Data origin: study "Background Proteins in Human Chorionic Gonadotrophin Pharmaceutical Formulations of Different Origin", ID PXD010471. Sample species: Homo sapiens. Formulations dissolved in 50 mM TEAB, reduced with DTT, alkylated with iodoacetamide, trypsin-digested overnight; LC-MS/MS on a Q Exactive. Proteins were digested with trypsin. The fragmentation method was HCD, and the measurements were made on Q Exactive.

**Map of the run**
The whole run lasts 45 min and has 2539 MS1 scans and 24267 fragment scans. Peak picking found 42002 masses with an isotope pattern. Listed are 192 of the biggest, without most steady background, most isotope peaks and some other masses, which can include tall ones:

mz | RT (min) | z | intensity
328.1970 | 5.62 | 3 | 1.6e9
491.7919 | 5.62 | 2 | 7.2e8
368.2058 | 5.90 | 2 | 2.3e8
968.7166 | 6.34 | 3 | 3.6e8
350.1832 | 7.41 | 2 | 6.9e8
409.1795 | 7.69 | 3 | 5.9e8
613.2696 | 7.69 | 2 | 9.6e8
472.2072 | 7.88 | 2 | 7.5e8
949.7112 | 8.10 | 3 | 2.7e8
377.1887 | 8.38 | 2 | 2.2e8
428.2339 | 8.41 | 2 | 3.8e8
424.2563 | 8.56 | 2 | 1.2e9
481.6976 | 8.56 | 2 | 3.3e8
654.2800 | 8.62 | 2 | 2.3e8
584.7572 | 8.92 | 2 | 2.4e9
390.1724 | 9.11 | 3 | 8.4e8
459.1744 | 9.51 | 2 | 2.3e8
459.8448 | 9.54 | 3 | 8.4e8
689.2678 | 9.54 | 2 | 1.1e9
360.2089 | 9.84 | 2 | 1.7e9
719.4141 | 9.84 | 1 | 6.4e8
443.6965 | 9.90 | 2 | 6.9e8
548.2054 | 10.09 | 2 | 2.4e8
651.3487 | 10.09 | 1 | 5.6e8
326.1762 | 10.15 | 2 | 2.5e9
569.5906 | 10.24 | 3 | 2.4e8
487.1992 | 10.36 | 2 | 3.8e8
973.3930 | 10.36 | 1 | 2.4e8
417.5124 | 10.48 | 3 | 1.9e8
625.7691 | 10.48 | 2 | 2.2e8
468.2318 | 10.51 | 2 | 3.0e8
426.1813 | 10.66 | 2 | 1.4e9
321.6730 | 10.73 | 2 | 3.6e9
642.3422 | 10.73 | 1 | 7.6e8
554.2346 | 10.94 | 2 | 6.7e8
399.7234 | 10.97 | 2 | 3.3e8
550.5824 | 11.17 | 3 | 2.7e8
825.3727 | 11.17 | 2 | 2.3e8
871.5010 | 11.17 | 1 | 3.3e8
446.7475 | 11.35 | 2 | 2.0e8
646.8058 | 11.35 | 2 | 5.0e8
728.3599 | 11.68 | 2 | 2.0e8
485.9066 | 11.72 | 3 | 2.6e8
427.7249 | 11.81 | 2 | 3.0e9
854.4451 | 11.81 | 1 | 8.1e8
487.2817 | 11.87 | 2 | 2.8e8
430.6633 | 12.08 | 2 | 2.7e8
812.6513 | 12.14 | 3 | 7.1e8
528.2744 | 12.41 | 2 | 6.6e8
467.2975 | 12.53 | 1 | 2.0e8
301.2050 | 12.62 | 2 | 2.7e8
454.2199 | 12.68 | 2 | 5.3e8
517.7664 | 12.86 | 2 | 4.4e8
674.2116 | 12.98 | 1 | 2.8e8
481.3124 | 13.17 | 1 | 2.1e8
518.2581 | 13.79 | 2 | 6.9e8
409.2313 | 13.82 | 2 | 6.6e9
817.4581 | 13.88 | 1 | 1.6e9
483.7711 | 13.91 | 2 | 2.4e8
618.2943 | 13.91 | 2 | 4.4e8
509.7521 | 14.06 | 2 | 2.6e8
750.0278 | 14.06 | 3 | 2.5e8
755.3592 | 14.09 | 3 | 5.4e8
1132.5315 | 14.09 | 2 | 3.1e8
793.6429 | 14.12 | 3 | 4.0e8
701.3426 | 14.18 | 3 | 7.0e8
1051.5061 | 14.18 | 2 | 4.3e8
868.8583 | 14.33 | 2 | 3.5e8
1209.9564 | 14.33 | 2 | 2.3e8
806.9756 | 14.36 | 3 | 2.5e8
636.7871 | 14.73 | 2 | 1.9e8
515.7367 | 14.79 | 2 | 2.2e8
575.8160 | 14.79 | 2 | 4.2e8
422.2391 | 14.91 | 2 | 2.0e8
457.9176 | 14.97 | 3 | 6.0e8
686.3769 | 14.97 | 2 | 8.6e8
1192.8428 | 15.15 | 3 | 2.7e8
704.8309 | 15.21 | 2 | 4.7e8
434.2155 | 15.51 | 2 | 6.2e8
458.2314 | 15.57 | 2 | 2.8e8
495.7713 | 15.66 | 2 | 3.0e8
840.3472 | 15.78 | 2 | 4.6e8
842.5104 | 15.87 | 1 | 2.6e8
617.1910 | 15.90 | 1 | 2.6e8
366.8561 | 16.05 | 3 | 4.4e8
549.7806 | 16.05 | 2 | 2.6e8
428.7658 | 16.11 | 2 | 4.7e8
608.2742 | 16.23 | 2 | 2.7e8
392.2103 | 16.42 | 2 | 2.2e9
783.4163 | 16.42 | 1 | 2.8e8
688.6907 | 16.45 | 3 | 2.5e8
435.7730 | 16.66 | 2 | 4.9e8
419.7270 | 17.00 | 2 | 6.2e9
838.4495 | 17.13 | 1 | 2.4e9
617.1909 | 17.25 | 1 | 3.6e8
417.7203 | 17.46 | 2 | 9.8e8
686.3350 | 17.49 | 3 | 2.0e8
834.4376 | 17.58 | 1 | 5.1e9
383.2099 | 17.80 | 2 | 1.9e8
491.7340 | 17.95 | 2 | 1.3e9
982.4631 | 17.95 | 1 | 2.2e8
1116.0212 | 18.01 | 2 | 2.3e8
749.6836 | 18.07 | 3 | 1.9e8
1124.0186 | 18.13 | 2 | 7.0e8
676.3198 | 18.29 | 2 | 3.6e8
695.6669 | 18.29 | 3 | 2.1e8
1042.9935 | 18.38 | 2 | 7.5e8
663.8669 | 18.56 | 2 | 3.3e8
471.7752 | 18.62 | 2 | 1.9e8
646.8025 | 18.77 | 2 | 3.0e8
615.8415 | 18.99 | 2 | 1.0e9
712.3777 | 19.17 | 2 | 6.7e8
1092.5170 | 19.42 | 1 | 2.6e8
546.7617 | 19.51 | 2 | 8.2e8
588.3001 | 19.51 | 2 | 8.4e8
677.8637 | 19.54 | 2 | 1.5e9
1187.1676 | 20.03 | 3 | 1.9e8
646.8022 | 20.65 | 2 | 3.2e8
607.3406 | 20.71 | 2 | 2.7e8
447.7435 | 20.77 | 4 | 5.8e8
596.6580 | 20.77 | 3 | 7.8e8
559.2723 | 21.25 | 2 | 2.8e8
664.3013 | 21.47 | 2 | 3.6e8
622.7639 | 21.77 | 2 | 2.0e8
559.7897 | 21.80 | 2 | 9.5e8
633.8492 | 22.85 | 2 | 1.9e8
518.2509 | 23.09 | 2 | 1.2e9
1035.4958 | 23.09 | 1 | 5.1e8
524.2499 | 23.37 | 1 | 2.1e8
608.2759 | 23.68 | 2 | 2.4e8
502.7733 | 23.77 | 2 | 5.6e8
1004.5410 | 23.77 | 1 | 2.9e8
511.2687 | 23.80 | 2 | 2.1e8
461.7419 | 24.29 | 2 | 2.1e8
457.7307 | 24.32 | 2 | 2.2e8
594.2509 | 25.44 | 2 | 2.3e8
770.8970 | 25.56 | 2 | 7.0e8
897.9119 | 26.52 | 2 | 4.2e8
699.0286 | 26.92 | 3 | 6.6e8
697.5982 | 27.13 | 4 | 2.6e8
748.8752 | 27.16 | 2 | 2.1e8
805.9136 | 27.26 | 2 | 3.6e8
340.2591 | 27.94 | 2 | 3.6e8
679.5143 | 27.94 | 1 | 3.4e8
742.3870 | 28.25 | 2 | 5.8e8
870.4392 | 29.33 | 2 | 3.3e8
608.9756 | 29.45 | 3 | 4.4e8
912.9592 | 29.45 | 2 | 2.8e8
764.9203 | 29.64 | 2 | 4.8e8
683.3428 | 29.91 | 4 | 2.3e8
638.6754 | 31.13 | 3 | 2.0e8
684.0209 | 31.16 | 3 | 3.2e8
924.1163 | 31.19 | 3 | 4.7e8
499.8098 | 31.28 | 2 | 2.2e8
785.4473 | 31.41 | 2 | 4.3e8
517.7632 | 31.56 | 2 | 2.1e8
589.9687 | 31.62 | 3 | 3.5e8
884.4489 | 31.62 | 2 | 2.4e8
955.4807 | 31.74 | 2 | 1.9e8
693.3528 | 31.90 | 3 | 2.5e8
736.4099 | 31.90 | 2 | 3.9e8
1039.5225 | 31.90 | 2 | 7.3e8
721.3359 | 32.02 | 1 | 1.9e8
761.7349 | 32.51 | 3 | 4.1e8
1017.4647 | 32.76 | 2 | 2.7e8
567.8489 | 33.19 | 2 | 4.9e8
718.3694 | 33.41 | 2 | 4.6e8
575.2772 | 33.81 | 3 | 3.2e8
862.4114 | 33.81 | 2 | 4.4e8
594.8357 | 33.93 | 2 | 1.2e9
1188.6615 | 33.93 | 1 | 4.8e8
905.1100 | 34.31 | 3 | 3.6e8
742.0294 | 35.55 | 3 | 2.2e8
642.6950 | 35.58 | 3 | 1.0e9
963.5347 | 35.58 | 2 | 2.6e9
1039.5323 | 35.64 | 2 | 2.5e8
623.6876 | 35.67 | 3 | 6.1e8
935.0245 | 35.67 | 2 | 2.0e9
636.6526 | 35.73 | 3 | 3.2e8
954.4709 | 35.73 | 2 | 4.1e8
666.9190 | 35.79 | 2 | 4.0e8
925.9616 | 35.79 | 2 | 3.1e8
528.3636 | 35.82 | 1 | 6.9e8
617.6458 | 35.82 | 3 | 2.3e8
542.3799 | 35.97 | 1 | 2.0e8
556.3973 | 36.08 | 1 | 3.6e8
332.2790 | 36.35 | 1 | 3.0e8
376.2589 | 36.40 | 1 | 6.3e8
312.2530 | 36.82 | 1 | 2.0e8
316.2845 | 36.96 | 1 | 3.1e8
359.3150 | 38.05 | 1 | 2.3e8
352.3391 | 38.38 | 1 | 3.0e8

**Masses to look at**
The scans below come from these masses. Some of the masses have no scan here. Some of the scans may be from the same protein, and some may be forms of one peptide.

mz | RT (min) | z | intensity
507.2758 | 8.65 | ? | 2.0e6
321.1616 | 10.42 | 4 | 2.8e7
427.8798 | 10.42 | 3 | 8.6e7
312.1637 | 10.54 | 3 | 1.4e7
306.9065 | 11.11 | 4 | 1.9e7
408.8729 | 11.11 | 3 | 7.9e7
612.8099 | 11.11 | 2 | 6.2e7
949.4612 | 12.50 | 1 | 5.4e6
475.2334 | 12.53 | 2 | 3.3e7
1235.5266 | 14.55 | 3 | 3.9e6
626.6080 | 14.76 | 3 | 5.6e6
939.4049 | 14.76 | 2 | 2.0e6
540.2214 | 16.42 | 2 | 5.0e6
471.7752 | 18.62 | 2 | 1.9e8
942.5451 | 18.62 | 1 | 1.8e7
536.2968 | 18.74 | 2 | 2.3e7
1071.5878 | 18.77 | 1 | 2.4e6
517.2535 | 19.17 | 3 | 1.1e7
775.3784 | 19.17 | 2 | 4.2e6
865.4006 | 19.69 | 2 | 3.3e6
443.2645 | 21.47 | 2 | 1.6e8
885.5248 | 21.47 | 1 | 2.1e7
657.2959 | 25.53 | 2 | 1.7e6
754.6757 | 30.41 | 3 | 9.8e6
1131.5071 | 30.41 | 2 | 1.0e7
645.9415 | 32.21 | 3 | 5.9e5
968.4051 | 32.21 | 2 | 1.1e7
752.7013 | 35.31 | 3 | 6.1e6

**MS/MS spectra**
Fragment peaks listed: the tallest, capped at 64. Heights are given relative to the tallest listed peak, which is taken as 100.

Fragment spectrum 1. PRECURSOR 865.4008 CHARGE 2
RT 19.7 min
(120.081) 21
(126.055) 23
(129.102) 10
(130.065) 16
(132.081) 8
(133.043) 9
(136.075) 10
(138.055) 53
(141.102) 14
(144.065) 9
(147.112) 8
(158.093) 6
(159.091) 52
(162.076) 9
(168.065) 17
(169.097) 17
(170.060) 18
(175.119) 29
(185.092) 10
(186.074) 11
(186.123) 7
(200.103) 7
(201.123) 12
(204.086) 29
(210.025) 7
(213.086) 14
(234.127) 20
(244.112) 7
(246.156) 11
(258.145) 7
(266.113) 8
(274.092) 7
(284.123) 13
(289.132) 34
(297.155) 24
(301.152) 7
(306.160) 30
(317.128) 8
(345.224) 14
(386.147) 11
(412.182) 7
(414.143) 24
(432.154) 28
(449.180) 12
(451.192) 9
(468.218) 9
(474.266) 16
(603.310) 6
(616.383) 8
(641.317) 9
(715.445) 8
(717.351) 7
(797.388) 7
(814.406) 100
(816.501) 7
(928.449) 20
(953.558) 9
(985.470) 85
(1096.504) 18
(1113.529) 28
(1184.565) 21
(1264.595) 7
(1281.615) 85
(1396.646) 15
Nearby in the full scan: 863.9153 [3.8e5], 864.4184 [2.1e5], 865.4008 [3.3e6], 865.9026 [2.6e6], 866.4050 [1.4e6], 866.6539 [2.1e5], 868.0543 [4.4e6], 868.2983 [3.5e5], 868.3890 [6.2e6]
Matches:
1) WFDPAQGNPNEEVAR, probability 99%
Annotated peaks: y1 (175.12) | y2 (246.16) | y3 (345.22) | y4 (474.27) | y5 (603.31) | y6 (717.35) | y7 (814.41) | y8 (928.45) | y9 (985.47) | y10 (1113.53) | y11 (1184.57) | y12 (1281.62) | y12++ (641.32) | y13 (1396.65) | b3 (449.18) | y1-NH3 (158.09) | y10-NH3 (1096.50) | y12-NH3 (1264.60) | a2 (306.16) | int(PA-CO) (141.10) | int(PA) (169.10) | int(DP-CO) (185.09) | int(AQ) (200.10) | int(DP) (213.09) | int(DPA) (284.12) | int(PAQ) (297.16) | int(DPAQ) (412.18) | int(PAQGN) (468.22) | immonium F (120.08) | immonium W (159.09)

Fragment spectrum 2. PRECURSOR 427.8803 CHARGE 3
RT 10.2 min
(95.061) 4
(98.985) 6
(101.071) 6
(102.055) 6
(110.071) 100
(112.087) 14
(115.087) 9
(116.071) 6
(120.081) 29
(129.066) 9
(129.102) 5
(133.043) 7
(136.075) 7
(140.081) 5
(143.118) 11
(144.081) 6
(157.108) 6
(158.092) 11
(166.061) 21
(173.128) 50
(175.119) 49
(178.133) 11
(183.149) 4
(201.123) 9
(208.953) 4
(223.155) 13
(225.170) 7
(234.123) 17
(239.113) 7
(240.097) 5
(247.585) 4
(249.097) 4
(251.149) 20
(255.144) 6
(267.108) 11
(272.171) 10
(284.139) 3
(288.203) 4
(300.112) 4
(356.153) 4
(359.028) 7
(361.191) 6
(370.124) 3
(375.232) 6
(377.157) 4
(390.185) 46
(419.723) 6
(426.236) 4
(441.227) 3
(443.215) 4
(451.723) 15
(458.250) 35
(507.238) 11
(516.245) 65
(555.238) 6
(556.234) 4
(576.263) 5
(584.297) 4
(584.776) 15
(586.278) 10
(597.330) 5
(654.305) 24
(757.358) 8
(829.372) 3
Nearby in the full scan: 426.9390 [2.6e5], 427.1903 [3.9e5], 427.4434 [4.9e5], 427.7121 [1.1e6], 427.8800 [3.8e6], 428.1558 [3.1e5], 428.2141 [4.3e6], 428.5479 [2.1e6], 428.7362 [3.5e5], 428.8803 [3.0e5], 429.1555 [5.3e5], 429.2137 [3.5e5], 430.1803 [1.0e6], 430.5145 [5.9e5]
Matches:
1) LHEQC(cam)RPWR, probability 99%
Annotated peaks: y1 (175.12) | y3 (458.25) | y6++ (451.72) | y7++ (516.25) | y8++ (584.78) | y8+++ (390.19) | b2 (251.15) | y1-H2O (157.11) | y1-NH3 (158.09) | y3-NH3 (441.23) | y4-NH3 (597.33) | y5-NH3 (757.36) | y6-NH3++ (443.22) | y7-H2O++ (507.24) | y8-NH3++ (576.26) | a2 (223.16) | int(HE-CO) (239.11) | int(HE-H2O) (249.10) | int(HE) (267.11) | int(PW) (284.14) | immonium Q (101.07) | immonium E (102.06) | immonium H (110.07) | immonium R-NH3 (112.09) | immonium C(cam) (133.04)

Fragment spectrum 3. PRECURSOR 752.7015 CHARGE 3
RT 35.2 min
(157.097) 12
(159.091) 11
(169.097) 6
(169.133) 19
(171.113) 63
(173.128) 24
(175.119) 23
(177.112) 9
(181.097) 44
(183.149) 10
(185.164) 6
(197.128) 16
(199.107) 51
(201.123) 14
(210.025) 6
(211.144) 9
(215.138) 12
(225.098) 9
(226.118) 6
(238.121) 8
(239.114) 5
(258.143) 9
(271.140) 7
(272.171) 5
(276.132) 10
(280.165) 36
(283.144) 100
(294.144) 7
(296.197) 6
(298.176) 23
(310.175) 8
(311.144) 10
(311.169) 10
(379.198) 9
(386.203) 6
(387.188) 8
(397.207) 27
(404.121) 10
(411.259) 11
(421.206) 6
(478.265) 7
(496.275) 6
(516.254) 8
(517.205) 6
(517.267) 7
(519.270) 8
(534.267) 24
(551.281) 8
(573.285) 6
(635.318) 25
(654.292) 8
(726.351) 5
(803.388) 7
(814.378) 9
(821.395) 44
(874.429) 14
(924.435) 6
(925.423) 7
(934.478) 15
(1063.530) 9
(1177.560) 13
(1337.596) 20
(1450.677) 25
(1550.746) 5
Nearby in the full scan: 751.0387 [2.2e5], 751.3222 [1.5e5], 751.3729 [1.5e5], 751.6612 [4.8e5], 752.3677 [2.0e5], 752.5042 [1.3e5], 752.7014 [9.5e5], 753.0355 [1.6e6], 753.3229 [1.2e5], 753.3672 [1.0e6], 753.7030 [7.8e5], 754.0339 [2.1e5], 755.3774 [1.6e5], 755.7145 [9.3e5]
Matches:
1) YFPTPTVLC(cam)NEIWTHSYK, probability 99%
Annotated peaks: y2 (310.18) | y3 (397.21) | y3++ (199.11) | y4 (534.27) | y5 (635.32) | y6 (821.40) | y7 (934.48) | y8 (1063.53) | y9 (1177.56) | y10 (1337.60) | y11 (1450.68) | y14++ (874.43) | b2 (311.14) | y3-H2O (379.20) | y4-H2O (516.25) | y6-H2O (803.39) | a2 (283.14) | int(TV-CO) (173.13) | int(TV) (201.12) | int(HS) (225.10) | int(TH) (239.11) | int(PTV-H2O) (280.17) | int(PTV) (298.18) | int(C(cam)NE) (404.12) | int(PTVL) (411.26) | int(PTPTV) (496.28) | int(LC(cam)NE) (517.21) | immonium W (159.09)

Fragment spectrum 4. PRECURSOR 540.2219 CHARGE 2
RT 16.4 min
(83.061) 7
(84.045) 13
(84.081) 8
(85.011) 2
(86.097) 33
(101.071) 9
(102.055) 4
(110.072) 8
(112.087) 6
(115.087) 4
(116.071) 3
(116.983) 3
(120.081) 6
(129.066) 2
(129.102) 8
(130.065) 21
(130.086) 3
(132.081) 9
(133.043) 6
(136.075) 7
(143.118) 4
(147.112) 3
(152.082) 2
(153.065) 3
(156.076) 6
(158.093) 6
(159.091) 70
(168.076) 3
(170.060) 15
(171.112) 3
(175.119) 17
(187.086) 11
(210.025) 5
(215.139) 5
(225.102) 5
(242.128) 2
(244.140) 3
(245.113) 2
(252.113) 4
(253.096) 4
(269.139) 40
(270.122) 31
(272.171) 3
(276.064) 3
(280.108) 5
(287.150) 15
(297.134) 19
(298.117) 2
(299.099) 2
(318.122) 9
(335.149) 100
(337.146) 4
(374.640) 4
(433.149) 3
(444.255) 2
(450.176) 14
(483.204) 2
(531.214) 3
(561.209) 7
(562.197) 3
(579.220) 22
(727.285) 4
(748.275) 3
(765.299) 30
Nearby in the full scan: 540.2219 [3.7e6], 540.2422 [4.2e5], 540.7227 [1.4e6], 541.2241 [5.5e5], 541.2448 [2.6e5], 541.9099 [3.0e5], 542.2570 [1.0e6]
Matches:
1) QWWEDC(cam)R, probability 99%
Annotated peaks: y1 (175.12) | y2 (335.15) | y3 (450.18) | y4 (579.22) | y5 (765.30) | y1-NH3 (158.09) | y2-NH3 (318.12) | y3-NH3 (433.15) | y4-H2O (561.21) | y4-NH3 (562.20) | y5-NH3 (748.28) | y5-NH3++ (374.64) | b2-H2O (297.13) | b2-NH3 (298.12) | b5-H2O (727.29) | a1 (101.07) | a2 (287.15) | p-H2O++ (531.21) | int(DC(cam)) (276.06) | immonium E-H2O (84.05) | immonium E (102.06) | immonium R-NH3 (112.09) | immonium C(cam) (133.04) | immonium W (159.09)

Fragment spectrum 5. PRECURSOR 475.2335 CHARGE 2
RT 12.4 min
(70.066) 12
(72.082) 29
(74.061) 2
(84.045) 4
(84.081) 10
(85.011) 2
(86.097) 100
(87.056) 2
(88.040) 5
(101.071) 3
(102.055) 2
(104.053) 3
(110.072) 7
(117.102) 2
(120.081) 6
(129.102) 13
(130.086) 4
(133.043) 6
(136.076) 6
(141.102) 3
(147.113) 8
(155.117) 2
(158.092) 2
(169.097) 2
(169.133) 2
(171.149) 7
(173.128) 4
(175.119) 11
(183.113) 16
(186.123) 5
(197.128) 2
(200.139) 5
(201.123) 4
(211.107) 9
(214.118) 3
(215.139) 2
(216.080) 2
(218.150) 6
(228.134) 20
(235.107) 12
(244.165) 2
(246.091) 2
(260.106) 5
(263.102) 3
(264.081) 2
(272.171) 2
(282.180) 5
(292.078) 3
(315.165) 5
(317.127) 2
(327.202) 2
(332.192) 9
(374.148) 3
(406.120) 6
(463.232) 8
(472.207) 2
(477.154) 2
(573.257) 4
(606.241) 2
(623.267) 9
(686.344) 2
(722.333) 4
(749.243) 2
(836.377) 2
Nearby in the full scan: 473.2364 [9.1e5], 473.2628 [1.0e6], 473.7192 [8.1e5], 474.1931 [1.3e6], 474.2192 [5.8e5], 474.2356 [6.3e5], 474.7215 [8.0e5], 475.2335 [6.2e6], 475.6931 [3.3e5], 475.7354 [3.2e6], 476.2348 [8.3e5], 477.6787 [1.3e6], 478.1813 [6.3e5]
Matches:
1) LNVC(cam)MNAK, probability 99%
Annotated peaks: y1 (147.11) | y2 (218.15) | y3 (332.19) | y4 (463.23) | y5 (623.27) | y6 (722.33) | y7 (836.38) | b2 (228.13) | b3 (327.20) | y1-H2O (129.10) | y1-NH3 (130.09) | y2-NH3 (201.12) | y3-NH3 (315.17) | y5-NH3 (606.24) | b2-NH3 (211.11) | a2 (200.14) | int(NV-CO) (186.12) | int(NV) (214.12) | int(MN) (246.09) | int(VC(cam)) (260.11) | int(C(cam)M-CO) (264.08) | int(C(cam)M) (292.08) | int(MNA) (317.13) | int(NVC(cam)) (374.15) | int(C(cam)MN) (406.12) | int(C(cam)MNA) (477.15) | immonium V (72.08) | immonium K-NH3 (84.08) | immonium L/I (86.10) | immonium N (87.06) | immonium M (104.05) | immonium C(cam) (133.04)

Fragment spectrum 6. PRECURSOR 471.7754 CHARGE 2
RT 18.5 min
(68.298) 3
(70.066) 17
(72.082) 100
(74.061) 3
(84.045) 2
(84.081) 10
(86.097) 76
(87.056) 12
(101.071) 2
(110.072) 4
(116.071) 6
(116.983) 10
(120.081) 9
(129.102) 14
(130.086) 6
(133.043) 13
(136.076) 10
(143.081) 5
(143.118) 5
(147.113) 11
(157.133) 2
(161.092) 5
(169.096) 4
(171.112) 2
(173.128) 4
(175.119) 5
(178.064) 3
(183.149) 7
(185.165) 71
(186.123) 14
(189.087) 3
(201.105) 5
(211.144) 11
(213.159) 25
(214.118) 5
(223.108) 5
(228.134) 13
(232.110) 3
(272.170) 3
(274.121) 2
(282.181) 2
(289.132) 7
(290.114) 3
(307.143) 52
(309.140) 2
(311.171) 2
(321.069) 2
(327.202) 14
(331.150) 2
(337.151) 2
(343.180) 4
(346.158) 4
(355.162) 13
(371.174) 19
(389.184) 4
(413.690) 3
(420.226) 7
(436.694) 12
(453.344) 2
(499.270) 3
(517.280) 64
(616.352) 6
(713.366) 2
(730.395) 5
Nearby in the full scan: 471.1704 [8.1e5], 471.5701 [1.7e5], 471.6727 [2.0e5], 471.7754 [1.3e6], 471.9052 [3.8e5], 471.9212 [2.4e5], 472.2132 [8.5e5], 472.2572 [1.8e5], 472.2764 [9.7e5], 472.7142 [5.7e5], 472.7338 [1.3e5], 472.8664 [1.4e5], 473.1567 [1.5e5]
Matches:
1) VLNVPLC(cam)K, probability 99%
Annotated peaks: y1 (147.11) | y2 (307.14) | y3 (420.23) | y4 (517.28) | y5 (616.35) | y6 (730.40) | b2 (213.16) | b3 (327.20) | y1-H2O (129.10) | y1-NH3 (130.09) | y2-H2O (289.13) | y2-NH3 (290.11) | y4-H2O (499.27) | y6-NH3 (713.37) | a2 (185.17) | int(PL-CO) (183.15) | int(NV-CO) (186.12) | int(PL) (211.14) | int(NV) (214.12) | int(LN) (228.13) | int(LC(cam)) (274.12) | int(NVP) (311.17) | int(PLC(cam)) (371.17) | immonium P (70.07) | immonium V (72.08) | immonium K-NH3 (84.08) | immonium L/I (86.10) | immonium N (87.06) | immonium C(cam) (133.04)

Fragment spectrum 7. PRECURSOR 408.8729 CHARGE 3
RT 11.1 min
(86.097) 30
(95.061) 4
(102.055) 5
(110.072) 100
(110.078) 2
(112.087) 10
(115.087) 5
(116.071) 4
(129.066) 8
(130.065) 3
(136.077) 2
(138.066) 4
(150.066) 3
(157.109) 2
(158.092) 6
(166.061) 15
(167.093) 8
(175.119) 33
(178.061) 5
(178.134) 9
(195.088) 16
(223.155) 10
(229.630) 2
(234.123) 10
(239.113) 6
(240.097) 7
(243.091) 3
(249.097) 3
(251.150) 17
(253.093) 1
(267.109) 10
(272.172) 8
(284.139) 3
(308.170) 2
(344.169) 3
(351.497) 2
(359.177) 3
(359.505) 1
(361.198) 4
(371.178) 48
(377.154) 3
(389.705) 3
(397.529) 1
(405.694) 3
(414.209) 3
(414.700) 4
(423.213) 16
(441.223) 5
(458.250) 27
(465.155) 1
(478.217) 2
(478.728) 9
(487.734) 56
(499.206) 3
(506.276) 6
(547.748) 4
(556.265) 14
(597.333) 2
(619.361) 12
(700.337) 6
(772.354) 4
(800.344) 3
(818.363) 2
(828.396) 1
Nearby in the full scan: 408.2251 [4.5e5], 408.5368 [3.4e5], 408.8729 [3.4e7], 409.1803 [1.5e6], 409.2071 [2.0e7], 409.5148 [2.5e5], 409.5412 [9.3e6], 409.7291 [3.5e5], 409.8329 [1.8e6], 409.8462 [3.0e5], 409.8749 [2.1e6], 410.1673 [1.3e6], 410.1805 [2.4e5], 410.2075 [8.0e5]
Against scan 2, this peptide measures about 57.02 Da lighter. Recurring here: that scan's b2, y1 and y3. Shifted by that mass, divided by the ion's charge: that scan's y6++ to 423.21, y7++ to 487.73, y8++ to 556.27, y8+++ to 371.18.
Matches:
1) LHEQCRPWR, probability 99%
Annotated peaks: y1 (175.12) | y2 (361.20) | y3 (458.25) | y3++ (229.63) | y6++ (423.21) | y7++ (487.73) | y8++ (556.27) | y8+++ (371.18) | b2 (251.15) | y1-H2O (157.11) | y1-NH3 (158.09) | y2-NH3 (344.17) | y3-NH3 (441.22) | y5-NH3 (700.34) | y6-NH3 (828.40) | y6-NH3++ (414.70) | y7-H2O++ (478.73) | y8-NH3++ (547.75) | a2 (223.16) | int(HE-CO) (239.11) | int(HE-H2O) (249.10) | int(HE) (267.11) | int(PW) (284.14) | immonium L/I (86.10) | immonium E (102.06) | immonium H (110.07) | immonium R-NH3 (112.09)

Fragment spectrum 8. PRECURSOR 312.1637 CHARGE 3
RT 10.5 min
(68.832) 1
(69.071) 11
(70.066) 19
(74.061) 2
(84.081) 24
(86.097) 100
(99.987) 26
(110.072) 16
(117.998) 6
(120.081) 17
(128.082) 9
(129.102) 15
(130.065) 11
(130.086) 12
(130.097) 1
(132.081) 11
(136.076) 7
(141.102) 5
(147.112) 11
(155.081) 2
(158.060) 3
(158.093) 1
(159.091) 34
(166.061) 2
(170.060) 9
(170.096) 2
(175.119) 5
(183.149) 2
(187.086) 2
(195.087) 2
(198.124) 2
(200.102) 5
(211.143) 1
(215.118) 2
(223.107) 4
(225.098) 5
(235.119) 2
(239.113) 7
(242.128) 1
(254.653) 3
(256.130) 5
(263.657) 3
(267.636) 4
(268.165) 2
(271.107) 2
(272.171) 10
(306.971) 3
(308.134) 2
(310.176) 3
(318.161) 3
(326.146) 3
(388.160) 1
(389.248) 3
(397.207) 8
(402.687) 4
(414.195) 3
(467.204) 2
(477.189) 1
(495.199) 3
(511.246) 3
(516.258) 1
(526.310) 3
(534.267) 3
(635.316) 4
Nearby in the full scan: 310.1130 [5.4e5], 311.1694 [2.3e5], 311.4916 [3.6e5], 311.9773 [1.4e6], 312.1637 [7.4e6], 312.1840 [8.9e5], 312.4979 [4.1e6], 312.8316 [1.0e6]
Against scan 3, the neutral mass is about 1321.61 Da lighter. Recurring here: that scan's y2, y3, y4 and y5.
Matches:
1) IWTHSYK, probability 85%
Annotated peaks: y1 (147.11) | y1++ (74.06) | y2 (310.18) | y3 (397.21) | y4 (534.27) | y4++ (267.64) | y5 (635.32) | y5++ (318.16) | y1-H2O (129.10) | y1-NH3 (130.09) | y4-H2O (516.26) | y6-NH3++ (402.69) | a2 (272.17) | int(HS) (225.10) | int(TH) (239.11) | int(THS-H2O) (308.13) | int(THS) (326.15) | int(HSY) (388.16) | immonium K-NH3 (84.08) | immonium L/I (86.10) | immonium H (110.07) | immonium Y (136.08) | immonium W (159.09)

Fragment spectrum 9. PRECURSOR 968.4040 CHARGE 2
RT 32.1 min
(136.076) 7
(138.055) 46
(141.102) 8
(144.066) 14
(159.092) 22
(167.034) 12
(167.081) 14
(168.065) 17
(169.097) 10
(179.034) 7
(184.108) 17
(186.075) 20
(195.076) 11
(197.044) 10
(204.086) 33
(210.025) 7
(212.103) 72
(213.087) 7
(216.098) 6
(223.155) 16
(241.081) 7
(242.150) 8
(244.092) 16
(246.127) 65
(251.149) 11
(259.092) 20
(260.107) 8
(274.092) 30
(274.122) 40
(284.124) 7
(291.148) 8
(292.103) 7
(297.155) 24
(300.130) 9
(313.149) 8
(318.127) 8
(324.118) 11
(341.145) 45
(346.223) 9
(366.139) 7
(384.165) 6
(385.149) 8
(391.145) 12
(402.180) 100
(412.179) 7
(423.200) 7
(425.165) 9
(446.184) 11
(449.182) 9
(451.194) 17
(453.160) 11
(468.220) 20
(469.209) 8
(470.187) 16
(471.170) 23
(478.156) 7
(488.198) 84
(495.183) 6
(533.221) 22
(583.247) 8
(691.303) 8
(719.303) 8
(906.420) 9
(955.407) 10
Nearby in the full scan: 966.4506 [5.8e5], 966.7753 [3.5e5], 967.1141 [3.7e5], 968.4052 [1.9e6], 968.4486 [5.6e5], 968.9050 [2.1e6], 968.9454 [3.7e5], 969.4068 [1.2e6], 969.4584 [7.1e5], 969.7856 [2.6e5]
Matches:
1) C(cam)IQMWFDPAQGNPNEE, probability 90%
Annotated peaks: y3 (391.15) | y4 (488.20) | y9 (955.41) | b2 (274.12) | b3 (402.18) | b4 (533.22) | b5 (719.30) | y2-H2O (259.09) | y4-H2O (470.19) | y4-NH3 (471.17) | b3-H2O (384.17) | b3-NH3 (385.15) | a2 (246.13) | a5 (691.30) | int(DPA) (284.12) | int(PAQ) (297.16) | int(QGN) (300.13) | int(PNE) (341.15) | int(DPAQ) (412.18) | int(QMW) (446.18) | int(WFD) (449.18) | int(PAQGN) (468.22) | immonium W (159.09)

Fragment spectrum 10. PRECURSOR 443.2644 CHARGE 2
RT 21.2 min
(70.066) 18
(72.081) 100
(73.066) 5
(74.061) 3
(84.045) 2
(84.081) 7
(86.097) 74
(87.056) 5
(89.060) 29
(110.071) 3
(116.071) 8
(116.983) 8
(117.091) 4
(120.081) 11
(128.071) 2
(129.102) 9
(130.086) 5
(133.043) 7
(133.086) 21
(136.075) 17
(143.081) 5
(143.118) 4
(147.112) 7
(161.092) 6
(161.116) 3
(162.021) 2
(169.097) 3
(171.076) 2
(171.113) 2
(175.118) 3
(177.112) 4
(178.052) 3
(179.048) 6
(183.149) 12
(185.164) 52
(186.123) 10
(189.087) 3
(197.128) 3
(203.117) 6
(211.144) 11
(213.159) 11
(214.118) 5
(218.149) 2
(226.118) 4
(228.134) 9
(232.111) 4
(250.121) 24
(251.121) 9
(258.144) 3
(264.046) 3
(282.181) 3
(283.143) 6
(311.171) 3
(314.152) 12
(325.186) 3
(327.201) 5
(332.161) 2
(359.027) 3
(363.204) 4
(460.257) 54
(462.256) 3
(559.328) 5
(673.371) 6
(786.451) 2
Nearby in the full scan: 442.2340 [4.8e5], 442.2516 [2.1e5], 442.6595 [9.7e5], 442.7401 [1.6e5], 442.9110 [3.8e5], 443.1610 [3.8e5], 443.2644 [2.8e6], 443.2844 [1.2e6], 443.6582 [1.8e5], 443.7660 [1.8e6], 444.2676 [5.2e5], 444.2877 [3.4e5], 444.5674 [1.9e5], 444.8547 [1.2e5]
Compared with scan 6, the neutral mass is about 57.02 Da lighter. The peaks in common include that scan's b2, b3 and y1. Shifted by that mass: that scan's y2 to 250.12, y3 to 363.20, y4 to 460.26, y5 to 559.33, y6 to 673.37.
Matches:
1) VLNVPLCK, probability 99%
Annotated peaks: y1 (147.11) | y2 (250.12) | y3 (363.20) | y4 (460.26) | y5 (559.33) | y6 (673.37) | y7 (786.45) | b2 (213.16) | b3 (327.20) | y1-H2O (129.10) | y1-NH3 (130.09) | y2-H2O (232.11) | a2 (185.16) | int(PL-CO) (183.15) | int(NV-CO) (186.12) | int(VP) (197.13) | int(PL) (211.14) | int(NV) (214.12) | int(LN) (228.13) | int(NVP) (311.17) | int(PLC) (314.15) | immonium P (70.07) | immonium V (72.08) | immonium K-NH3 (84.08) | immonium L/I (86.10) | immonium N (87.06)

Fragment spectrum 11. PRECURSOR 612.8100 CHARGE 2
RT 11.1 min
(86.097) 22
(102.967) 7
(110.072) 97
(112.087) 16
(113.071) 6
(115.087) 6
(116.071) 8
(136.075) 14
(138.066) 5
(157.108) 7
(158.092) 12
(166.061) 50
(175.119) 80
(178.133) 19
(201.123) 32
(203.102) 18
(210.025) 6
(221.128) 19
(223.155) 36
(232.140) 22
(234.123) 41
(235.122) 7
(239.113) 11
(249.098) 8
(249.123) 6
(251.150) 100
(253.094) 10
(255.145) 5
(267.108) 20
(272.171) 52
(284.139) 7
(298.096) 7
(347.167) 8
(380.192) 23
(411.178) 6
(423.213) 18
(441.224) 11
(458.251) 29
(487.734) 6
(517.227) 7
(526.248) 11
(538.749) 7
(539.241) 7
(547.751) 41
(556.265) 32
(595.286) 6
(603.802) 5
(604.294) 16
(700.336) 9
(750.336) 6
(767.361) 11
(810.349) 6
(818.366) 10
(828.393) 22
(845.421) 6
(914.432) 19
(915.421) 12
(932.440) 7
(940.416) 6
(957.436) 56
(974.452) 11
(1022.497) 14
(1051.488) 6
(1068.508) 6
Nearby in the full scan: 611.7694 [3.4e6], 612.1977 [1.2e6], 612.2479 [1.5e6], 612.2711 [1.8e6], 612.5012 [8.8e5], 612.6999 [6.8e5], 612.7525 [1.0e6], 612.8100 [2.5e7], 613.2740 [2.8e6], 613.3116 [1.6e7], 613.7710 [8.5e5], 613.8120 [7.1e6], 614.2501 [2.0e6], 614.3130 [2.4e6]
Same neutral mass as scan 7, at another charge and at about the same time. The peaks in common include that scan's b2, y1, y3, y6++, y7++ and y8++.
Matches:
1) LHEQCRPWR, probability 99%
Annotated peaks: y1 (175.12) | y3 (458.25) | y6 (845.42) | y6++ (423.21) | y7 (974.45) | y7++ (487.73) | y8++ (556.27) | b2 (251.15) | b3 (380.19) | b6 (767.36) | y1-H2O (157.11) | y1-NH3 (158.09) | y3-NH3 (441.22) | y5-NH3 (700.34) | y6-NH3 (828.39) | y7-NH3 (957.44) | y8-NH3++ (547.75) | b6-NH3 (750.34) | a2 (223.16) | p-H2O++ (603.80) | p-NH3++ (604.29) | int(HE-CO) (239.11) | int(HE-H2O) (249.10) | int(HE) (267.11) | int(PW) (284.14) | immonium L/I (86.10) | immonium H (110.07) | immonium R-NH3 (112.09)

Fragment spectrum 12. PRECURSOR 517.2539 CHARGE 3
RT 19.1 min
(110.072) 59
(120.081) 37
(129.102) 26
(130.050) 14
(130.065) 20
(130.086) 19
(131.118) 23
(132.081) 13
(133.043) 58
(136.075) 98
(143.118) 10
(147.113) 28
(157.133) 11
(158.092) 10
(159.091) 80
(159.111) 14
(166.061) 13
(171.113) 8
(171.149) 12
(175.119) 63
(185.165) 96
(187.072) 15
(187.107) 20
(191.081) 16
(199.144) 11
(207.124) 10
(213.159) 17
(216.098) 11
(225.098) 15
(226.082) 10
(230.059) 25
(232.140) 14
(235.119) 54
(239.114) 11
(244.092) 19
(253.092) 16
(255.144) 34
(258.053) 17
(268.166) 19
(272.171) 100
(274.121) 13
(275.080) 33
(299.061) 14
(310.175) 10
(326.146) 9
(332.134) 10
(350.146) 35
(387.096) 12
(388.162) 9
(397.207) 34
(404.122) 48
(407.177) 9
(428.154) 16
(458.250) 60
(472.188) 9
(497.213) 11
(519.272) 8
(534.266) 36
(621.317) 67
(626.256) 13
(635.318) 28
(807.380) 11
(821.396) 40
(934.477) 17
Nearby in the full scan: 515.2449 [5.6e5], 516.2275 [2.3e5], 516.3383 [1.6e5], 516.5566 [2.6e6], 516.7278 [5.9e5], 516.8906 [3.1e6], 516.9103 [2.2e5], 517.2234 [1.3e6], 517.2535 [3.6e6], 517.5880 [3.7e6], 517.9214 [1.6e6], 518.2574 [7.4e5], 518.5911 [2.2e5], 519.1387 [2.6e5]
Relative to scan 8, this peptide measures about 615.27 Da heavier. Shared peaks include scan 8's y1, y2, y3, y4 and y5.
Matches:
1) VLC(cam)NEIWTHSYK, probability 99%
Annotated peaks: y1 (147.11) | y2 (310.18) | y3 (397.21) | y4 (534.27) | y5 (635.32) | y6 (821.40) | y7 (934.48) | b2 (213.16) | y1-H2O (129.10) | y1-NH3 (130.09) | a2 (185.17) | int(THS) (326.15) | int(LC(cam)N) (388.16) | int(C(cam)NE) (404.12) | immonium H (110.07) | immonium C(cam) (133.04) | immonium Y (136.08) | immonium W (159.09)

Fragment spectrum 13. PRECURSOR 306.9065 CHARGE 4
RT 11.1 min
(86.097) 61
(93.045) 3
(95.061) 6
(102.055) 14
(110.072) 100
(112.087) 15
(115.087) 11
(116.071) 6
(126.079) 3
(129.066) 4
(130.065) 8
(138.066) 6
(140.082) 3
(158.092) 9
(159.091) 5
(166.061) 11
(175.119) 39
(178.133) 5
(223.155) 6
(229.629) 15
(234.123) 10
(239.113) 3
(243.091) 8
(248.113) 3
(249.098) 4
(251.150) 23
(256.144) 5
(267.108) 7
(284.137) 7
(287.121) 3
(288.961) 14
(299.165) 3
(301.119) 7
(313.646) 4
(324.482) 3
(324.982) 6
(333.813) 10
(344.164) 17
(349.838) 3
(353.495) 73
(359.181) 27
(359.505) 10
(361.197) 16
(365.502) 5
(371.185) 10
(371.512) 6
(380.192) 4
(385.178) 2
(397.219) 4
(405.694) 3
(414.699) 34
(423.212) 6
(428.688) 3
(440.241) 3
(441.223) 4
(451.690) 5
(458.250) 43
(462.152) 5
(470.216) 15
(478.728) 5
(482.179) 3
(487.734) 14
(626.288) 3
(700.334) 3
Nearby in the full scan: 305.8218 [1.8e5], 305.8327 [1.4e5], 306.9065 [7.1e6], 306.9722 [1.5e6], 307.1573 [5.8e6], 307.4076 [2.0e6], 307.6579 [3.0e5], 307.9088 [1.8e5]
Same neutral mass as scan 7, in a different charge state and at about the same time. The peaks in common include scan 7's b2, y1, y2, y3, y3++, y6++ and y7++.
Matches:
1) LHEQCRPWR, probability 99%
Annotated peaks: y1 (175.12) | y2 (361.20) | y3 (458.25) | y3++ (229.63) | y5++ (359.18) | y6++ (423.21) | y7++ (487.73) | b2 (251.15) | b2++ (126.08) | b3 (380.19) | y1-NH3 (158.09) | y3-H2O (440.24) | y3-NH3 (441.22) | y4-NH3++ (299.17) | y5-NH3 (700.33) | y6-NH3++ (414.70) | y7-H2O++ (478.73) | a2 (223.16) | int(HE-CO) (239.11) | int(HE-H2O) (249.10) | int(PW-CO) (256.14) | int(HE) (267.11) | int(PW) (284.14) | immonium L/I (86.10) | immonium E (102.06) | immonium H (110.07) | immonium R-NH3 (112.09) | immonium W (159.09)

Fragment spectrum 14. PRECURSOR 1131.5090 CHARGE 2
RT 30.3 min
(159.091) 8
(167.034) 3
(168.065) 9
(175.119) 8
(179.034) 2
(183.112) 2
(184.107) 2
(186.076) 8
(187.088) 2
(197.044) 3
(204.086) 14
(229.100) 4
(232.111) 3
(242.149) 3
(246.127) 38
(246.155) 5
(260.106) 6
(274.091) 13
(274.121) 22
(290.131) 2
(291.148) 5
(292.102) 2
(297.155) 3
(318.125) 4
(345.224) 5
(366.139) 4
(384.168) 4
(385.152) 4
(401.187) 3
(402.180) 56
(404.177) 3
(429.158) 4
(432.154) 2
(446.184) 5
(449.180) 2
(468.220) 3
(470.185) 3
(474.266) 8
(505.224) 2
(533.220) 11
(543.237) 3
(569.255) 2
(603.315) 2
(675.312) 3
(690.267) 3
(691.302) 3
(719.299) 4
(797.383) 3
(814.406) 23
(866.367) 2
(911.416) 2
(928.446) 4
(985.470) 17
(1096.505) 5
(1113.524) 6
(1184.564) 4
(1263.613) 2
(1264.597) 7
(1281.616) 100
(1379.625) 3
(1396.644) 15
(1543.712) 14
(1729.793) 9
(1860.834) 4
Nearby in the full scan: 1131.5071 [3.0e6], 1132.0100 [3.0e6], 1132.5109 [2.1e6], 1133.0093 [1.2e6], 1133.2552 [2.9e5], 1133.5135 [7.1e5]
Relative to scan 9, the neutral mass is about 326.21 Da heavier. Shared peaks include that scan's b2, b3, b4 and b5. Shifted by that mass: that scan's y4 to 814.41 (y7 here), y9 to 1281.62 (y12 here).
Matches:
1) C(cam)IQMWFDPAQGNPNEEVAR, probability 99%
Annotated peaks: y1 (175.12) | y2 (246.16) | y3 (345.22) | y4 (474.27) | y5 (603.32) | y7 (814.41) | y8 (928.45) | y9 (985.47) | y10 (1113.52) | y11 (1184.56) | y12 (1281.62) | y13 (1396.64) | y14 (1543.71) | y15 (1729.79) | y16 (1860.83) | b2 (274.12) | b3 (402.18) | b4 (533.22) | b5 (719.30) | b6 (866.37) | y7-NH3 (797.38) | y8-NH3 (911.42) | y10-NH3 (1096.51) | y12-H2O (1263.61) | y12-NH3 (1264.60) | y13-NH3 (1379.63) | b3-H2O (384.17) | b3-NH3 (385.15) | a2 (246.13) | a4 (505.22) | a5 (691.30) | int(QM-CO) (232.11) | int(IQ) (242.15) | int(QM) (260.11) | int(MW-CO) (290.13) | int(PAQ) (297.16) | int(MW) (318.13) | int(QMW) (446.18) | int(WFD) (449.18) | int(PAQGN) (468.22) | int(PNEE) (470.19) | int(PNEEV) (569.26) | immonium W (159.09)

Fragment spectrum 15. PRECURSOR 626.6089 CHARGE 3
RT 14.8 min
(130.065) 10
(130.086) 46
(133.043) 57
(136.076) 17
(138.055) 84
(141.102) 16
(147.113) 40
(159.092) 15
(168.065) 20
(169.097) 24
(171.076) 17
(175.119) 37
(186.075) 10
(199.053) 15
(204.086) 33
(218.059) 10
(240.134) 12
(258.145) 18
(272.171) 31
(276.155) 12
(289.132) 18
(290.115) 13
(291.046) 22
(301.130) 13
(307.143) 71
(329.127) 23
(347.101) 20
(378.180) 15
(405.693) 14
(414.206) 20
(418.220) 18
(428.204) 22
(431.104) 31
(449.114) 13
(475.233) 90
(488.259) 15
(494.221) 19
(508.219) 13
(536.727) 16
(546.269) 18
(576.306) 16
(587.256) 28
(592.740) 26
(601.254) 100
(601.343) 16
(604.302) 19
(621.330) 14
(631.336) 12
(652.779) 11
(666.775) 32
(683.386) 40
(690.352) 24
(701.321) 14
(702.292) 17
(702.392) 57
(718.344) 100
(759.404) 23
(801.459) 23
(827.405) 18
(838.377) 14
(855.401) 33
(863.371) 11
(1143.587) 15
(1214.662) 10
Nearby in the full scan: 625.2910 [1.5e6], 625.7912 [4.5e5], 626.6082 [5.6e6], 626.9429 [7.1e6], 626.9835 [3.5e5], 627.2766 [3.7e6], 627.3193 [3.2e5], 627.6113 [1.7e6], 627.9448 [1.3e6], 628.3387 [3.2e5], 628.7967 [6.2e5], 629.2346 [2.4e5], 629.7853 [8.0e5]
Matches:
1) RFNWNHC(cam)GEMAPAC(cam)K, probability 99%
Annotated peaks: y1 (147.11) | y2 (307.14) | y3 (378.18) | y4 (475.23) | y5 (546.27) | y8 (863.37) | b3 (418.22) | b4 (604.30) | b5 (718.34) | b6 (855.40) | b6++ (428.20) | b7++ (508.22) | b8++ (536.73) | b9++ (601.25) | b10++ (666.78) | b11++ (702.29) | y1-NH3 (130.09) | y2-H2O (289.13) | y2-NH3 (290.12) | b5-NH3 (701.32) | b6-NH3 (838.38) | b9-NH3++ (592.74) | a4 (576.31) | a6 (827.41) | int(AP-CO) (141.10) | int(AP) (169.10) | int(C(cam)G) (218.06) | int(APA) (240.13) | int(NW) (301.13) | int(PAC(cam)) (329.13) | int(C(cam)GE) (347.10) | immonium C(cam) (133.04) | immonium W (159.09)

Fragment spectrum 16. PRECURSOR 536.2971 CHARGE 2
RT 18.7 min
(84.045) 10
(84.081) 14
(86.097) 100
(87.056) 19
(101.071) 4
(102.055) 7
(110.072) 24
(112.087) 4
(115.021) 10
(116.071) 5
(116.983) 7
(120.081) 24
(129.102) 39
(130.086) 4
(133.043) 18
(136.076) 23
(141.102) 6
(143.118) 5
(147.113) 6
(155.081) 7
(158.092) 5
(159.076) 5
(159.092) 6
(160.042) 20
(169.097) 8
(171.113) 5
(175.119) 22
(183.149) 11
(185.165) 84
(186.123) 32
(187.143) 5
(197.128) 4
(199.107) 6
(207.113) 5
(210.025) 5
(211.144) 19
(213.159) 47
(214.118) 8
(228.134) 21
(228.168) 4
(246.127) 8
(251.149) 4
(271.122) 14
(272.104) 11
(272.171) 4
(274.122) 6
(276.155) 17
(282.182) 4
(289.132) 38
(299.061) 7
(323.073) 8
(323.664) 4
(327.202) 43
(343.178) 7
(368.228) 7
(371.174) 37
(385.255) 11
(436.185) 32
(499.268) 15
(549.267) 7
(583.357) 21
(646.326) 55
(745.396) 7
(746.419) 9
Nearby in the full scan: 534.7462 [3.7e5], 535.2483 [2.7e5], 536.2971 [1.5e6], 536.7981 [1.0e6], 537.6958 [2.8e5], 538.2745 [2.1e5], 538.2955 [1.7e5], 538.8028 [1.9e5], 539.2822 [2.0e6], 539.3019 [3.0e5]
Relative to scan 6, the neutral mass is about 129.04 Da heavier. The peaks in common include that scan's b2 and b3. Shifted by that mass: that scan's y1 to 276.16 (y2 here), y2 to 436.19 (y3 here), y3 to 549.27 (y4 here), y4 to 646.33 (y5 here), y5 to 745.40 (y6 here).
Matches:
1) VLNVPLC(cam)KE, probability 99%
Annotated peaks: y2 (276.16) | y3 (436.19) | y4 (549.27) | y5 (646.33) | y5++ (323.66) | y6 (745.40) | b2 (213.16) | b3 (327.20) | a2 (185.17) | int(PLC(cam)) (371.17) | int(PLC(cam)K) (499.27) | immonium E-H2O (84.05) | immonium K-NH3 (84.08) | immonium L/I (86.10) | immonium N (87.06) | immonium E (102.06) | immonium C(cam) (133.04)

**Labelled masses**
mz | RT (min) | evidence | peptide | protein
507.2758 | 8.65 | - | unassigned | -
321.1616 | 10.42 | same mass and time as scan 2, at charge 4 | LHEQC(cam)RPWR | FOLR1
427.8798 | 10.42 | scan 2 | LHEQC(cam)RPWR | FOLR1
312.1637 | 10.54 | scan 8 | IWTHSYK | FOLR1
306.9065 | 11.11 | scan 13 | LHEQCRPWR | FOLR1
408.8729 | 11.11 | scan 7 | LHEQCRPWR | FOLR1
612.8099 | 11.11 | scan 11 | LHEQCRPWR | FOLR1
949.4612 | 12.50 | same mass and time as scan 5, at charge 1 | LNVC(cam)MNAK | FOLR1 (or a close relative)
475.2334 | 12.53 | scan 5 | LNVC(cam)MNAK | FOLR1 (or a close relative)
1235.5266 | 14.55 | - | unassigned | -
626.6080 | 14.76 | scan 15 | RFNWNHC(cam)GEMAPAC(cam)K | FOLR1
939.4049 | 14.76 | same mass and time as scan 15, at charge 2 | RFNWNHC(cam)GEMAPAC(cam)K | FOLR1
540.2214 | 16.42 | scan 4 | QWWEDC(cam)R | FOLR1
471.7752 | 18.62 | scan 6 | VLNVPLC(cam)K | FOLR1
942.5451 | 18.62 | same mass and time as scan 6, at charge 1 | VLNVPLC(cam)K | FOLR1
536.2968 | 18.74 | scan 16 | VLNVPLC(cam)KE | FOLR1
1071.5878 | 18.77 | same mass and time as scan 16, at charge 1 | VLNVPLC(cam)KE | FOLR1
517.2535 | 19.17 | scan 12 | VLC(cam)NEIWTHSYK | FOLR1
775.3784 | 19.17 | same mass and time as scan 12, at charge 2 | VLC(cam)NEIWTHSYK | FOLR1
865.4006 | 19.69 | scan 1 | WFDPAQGNPNEEVAR | FOLR1
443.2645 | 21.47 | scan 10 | VLNVPLCK | FOLR1
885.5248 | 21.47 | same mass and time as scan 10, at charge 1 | VLNVPLCK | FOLR1
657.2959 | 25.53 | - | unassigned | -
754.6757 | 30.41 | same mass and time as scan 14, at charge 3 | C(cam)IQMWFDPAQGNPNEEVAR | FOLR1
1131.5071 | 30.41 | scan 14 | C(cam)IQMWFDPAQGNPNEEVAR | FOLR1
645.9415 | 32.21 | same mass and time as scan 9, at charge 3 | C(cam)IQMWFDPAQGNPNEE | FOLR1
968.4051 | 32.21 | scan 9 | C(cam)IQMWFDPAQGNPNEE | FOLR1
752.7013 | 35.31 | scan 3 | YFPTPTVLC(cam)NEIWTHSYK | FOLR1

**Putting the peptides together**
- Scans 1, 2, 3, 4, 5, 6, 7, 8, 9, 10, 11, 12, 13, 14, 15 and 16: 12 peptides of Folate receptor alpha (FOLR1, P15328). These scans cover residues 34-41, 53-61, 83-97, 129-137, 141-147, 181-198 and 209-227 of its 257 residues. 1 of the peptides could also come from a close relative.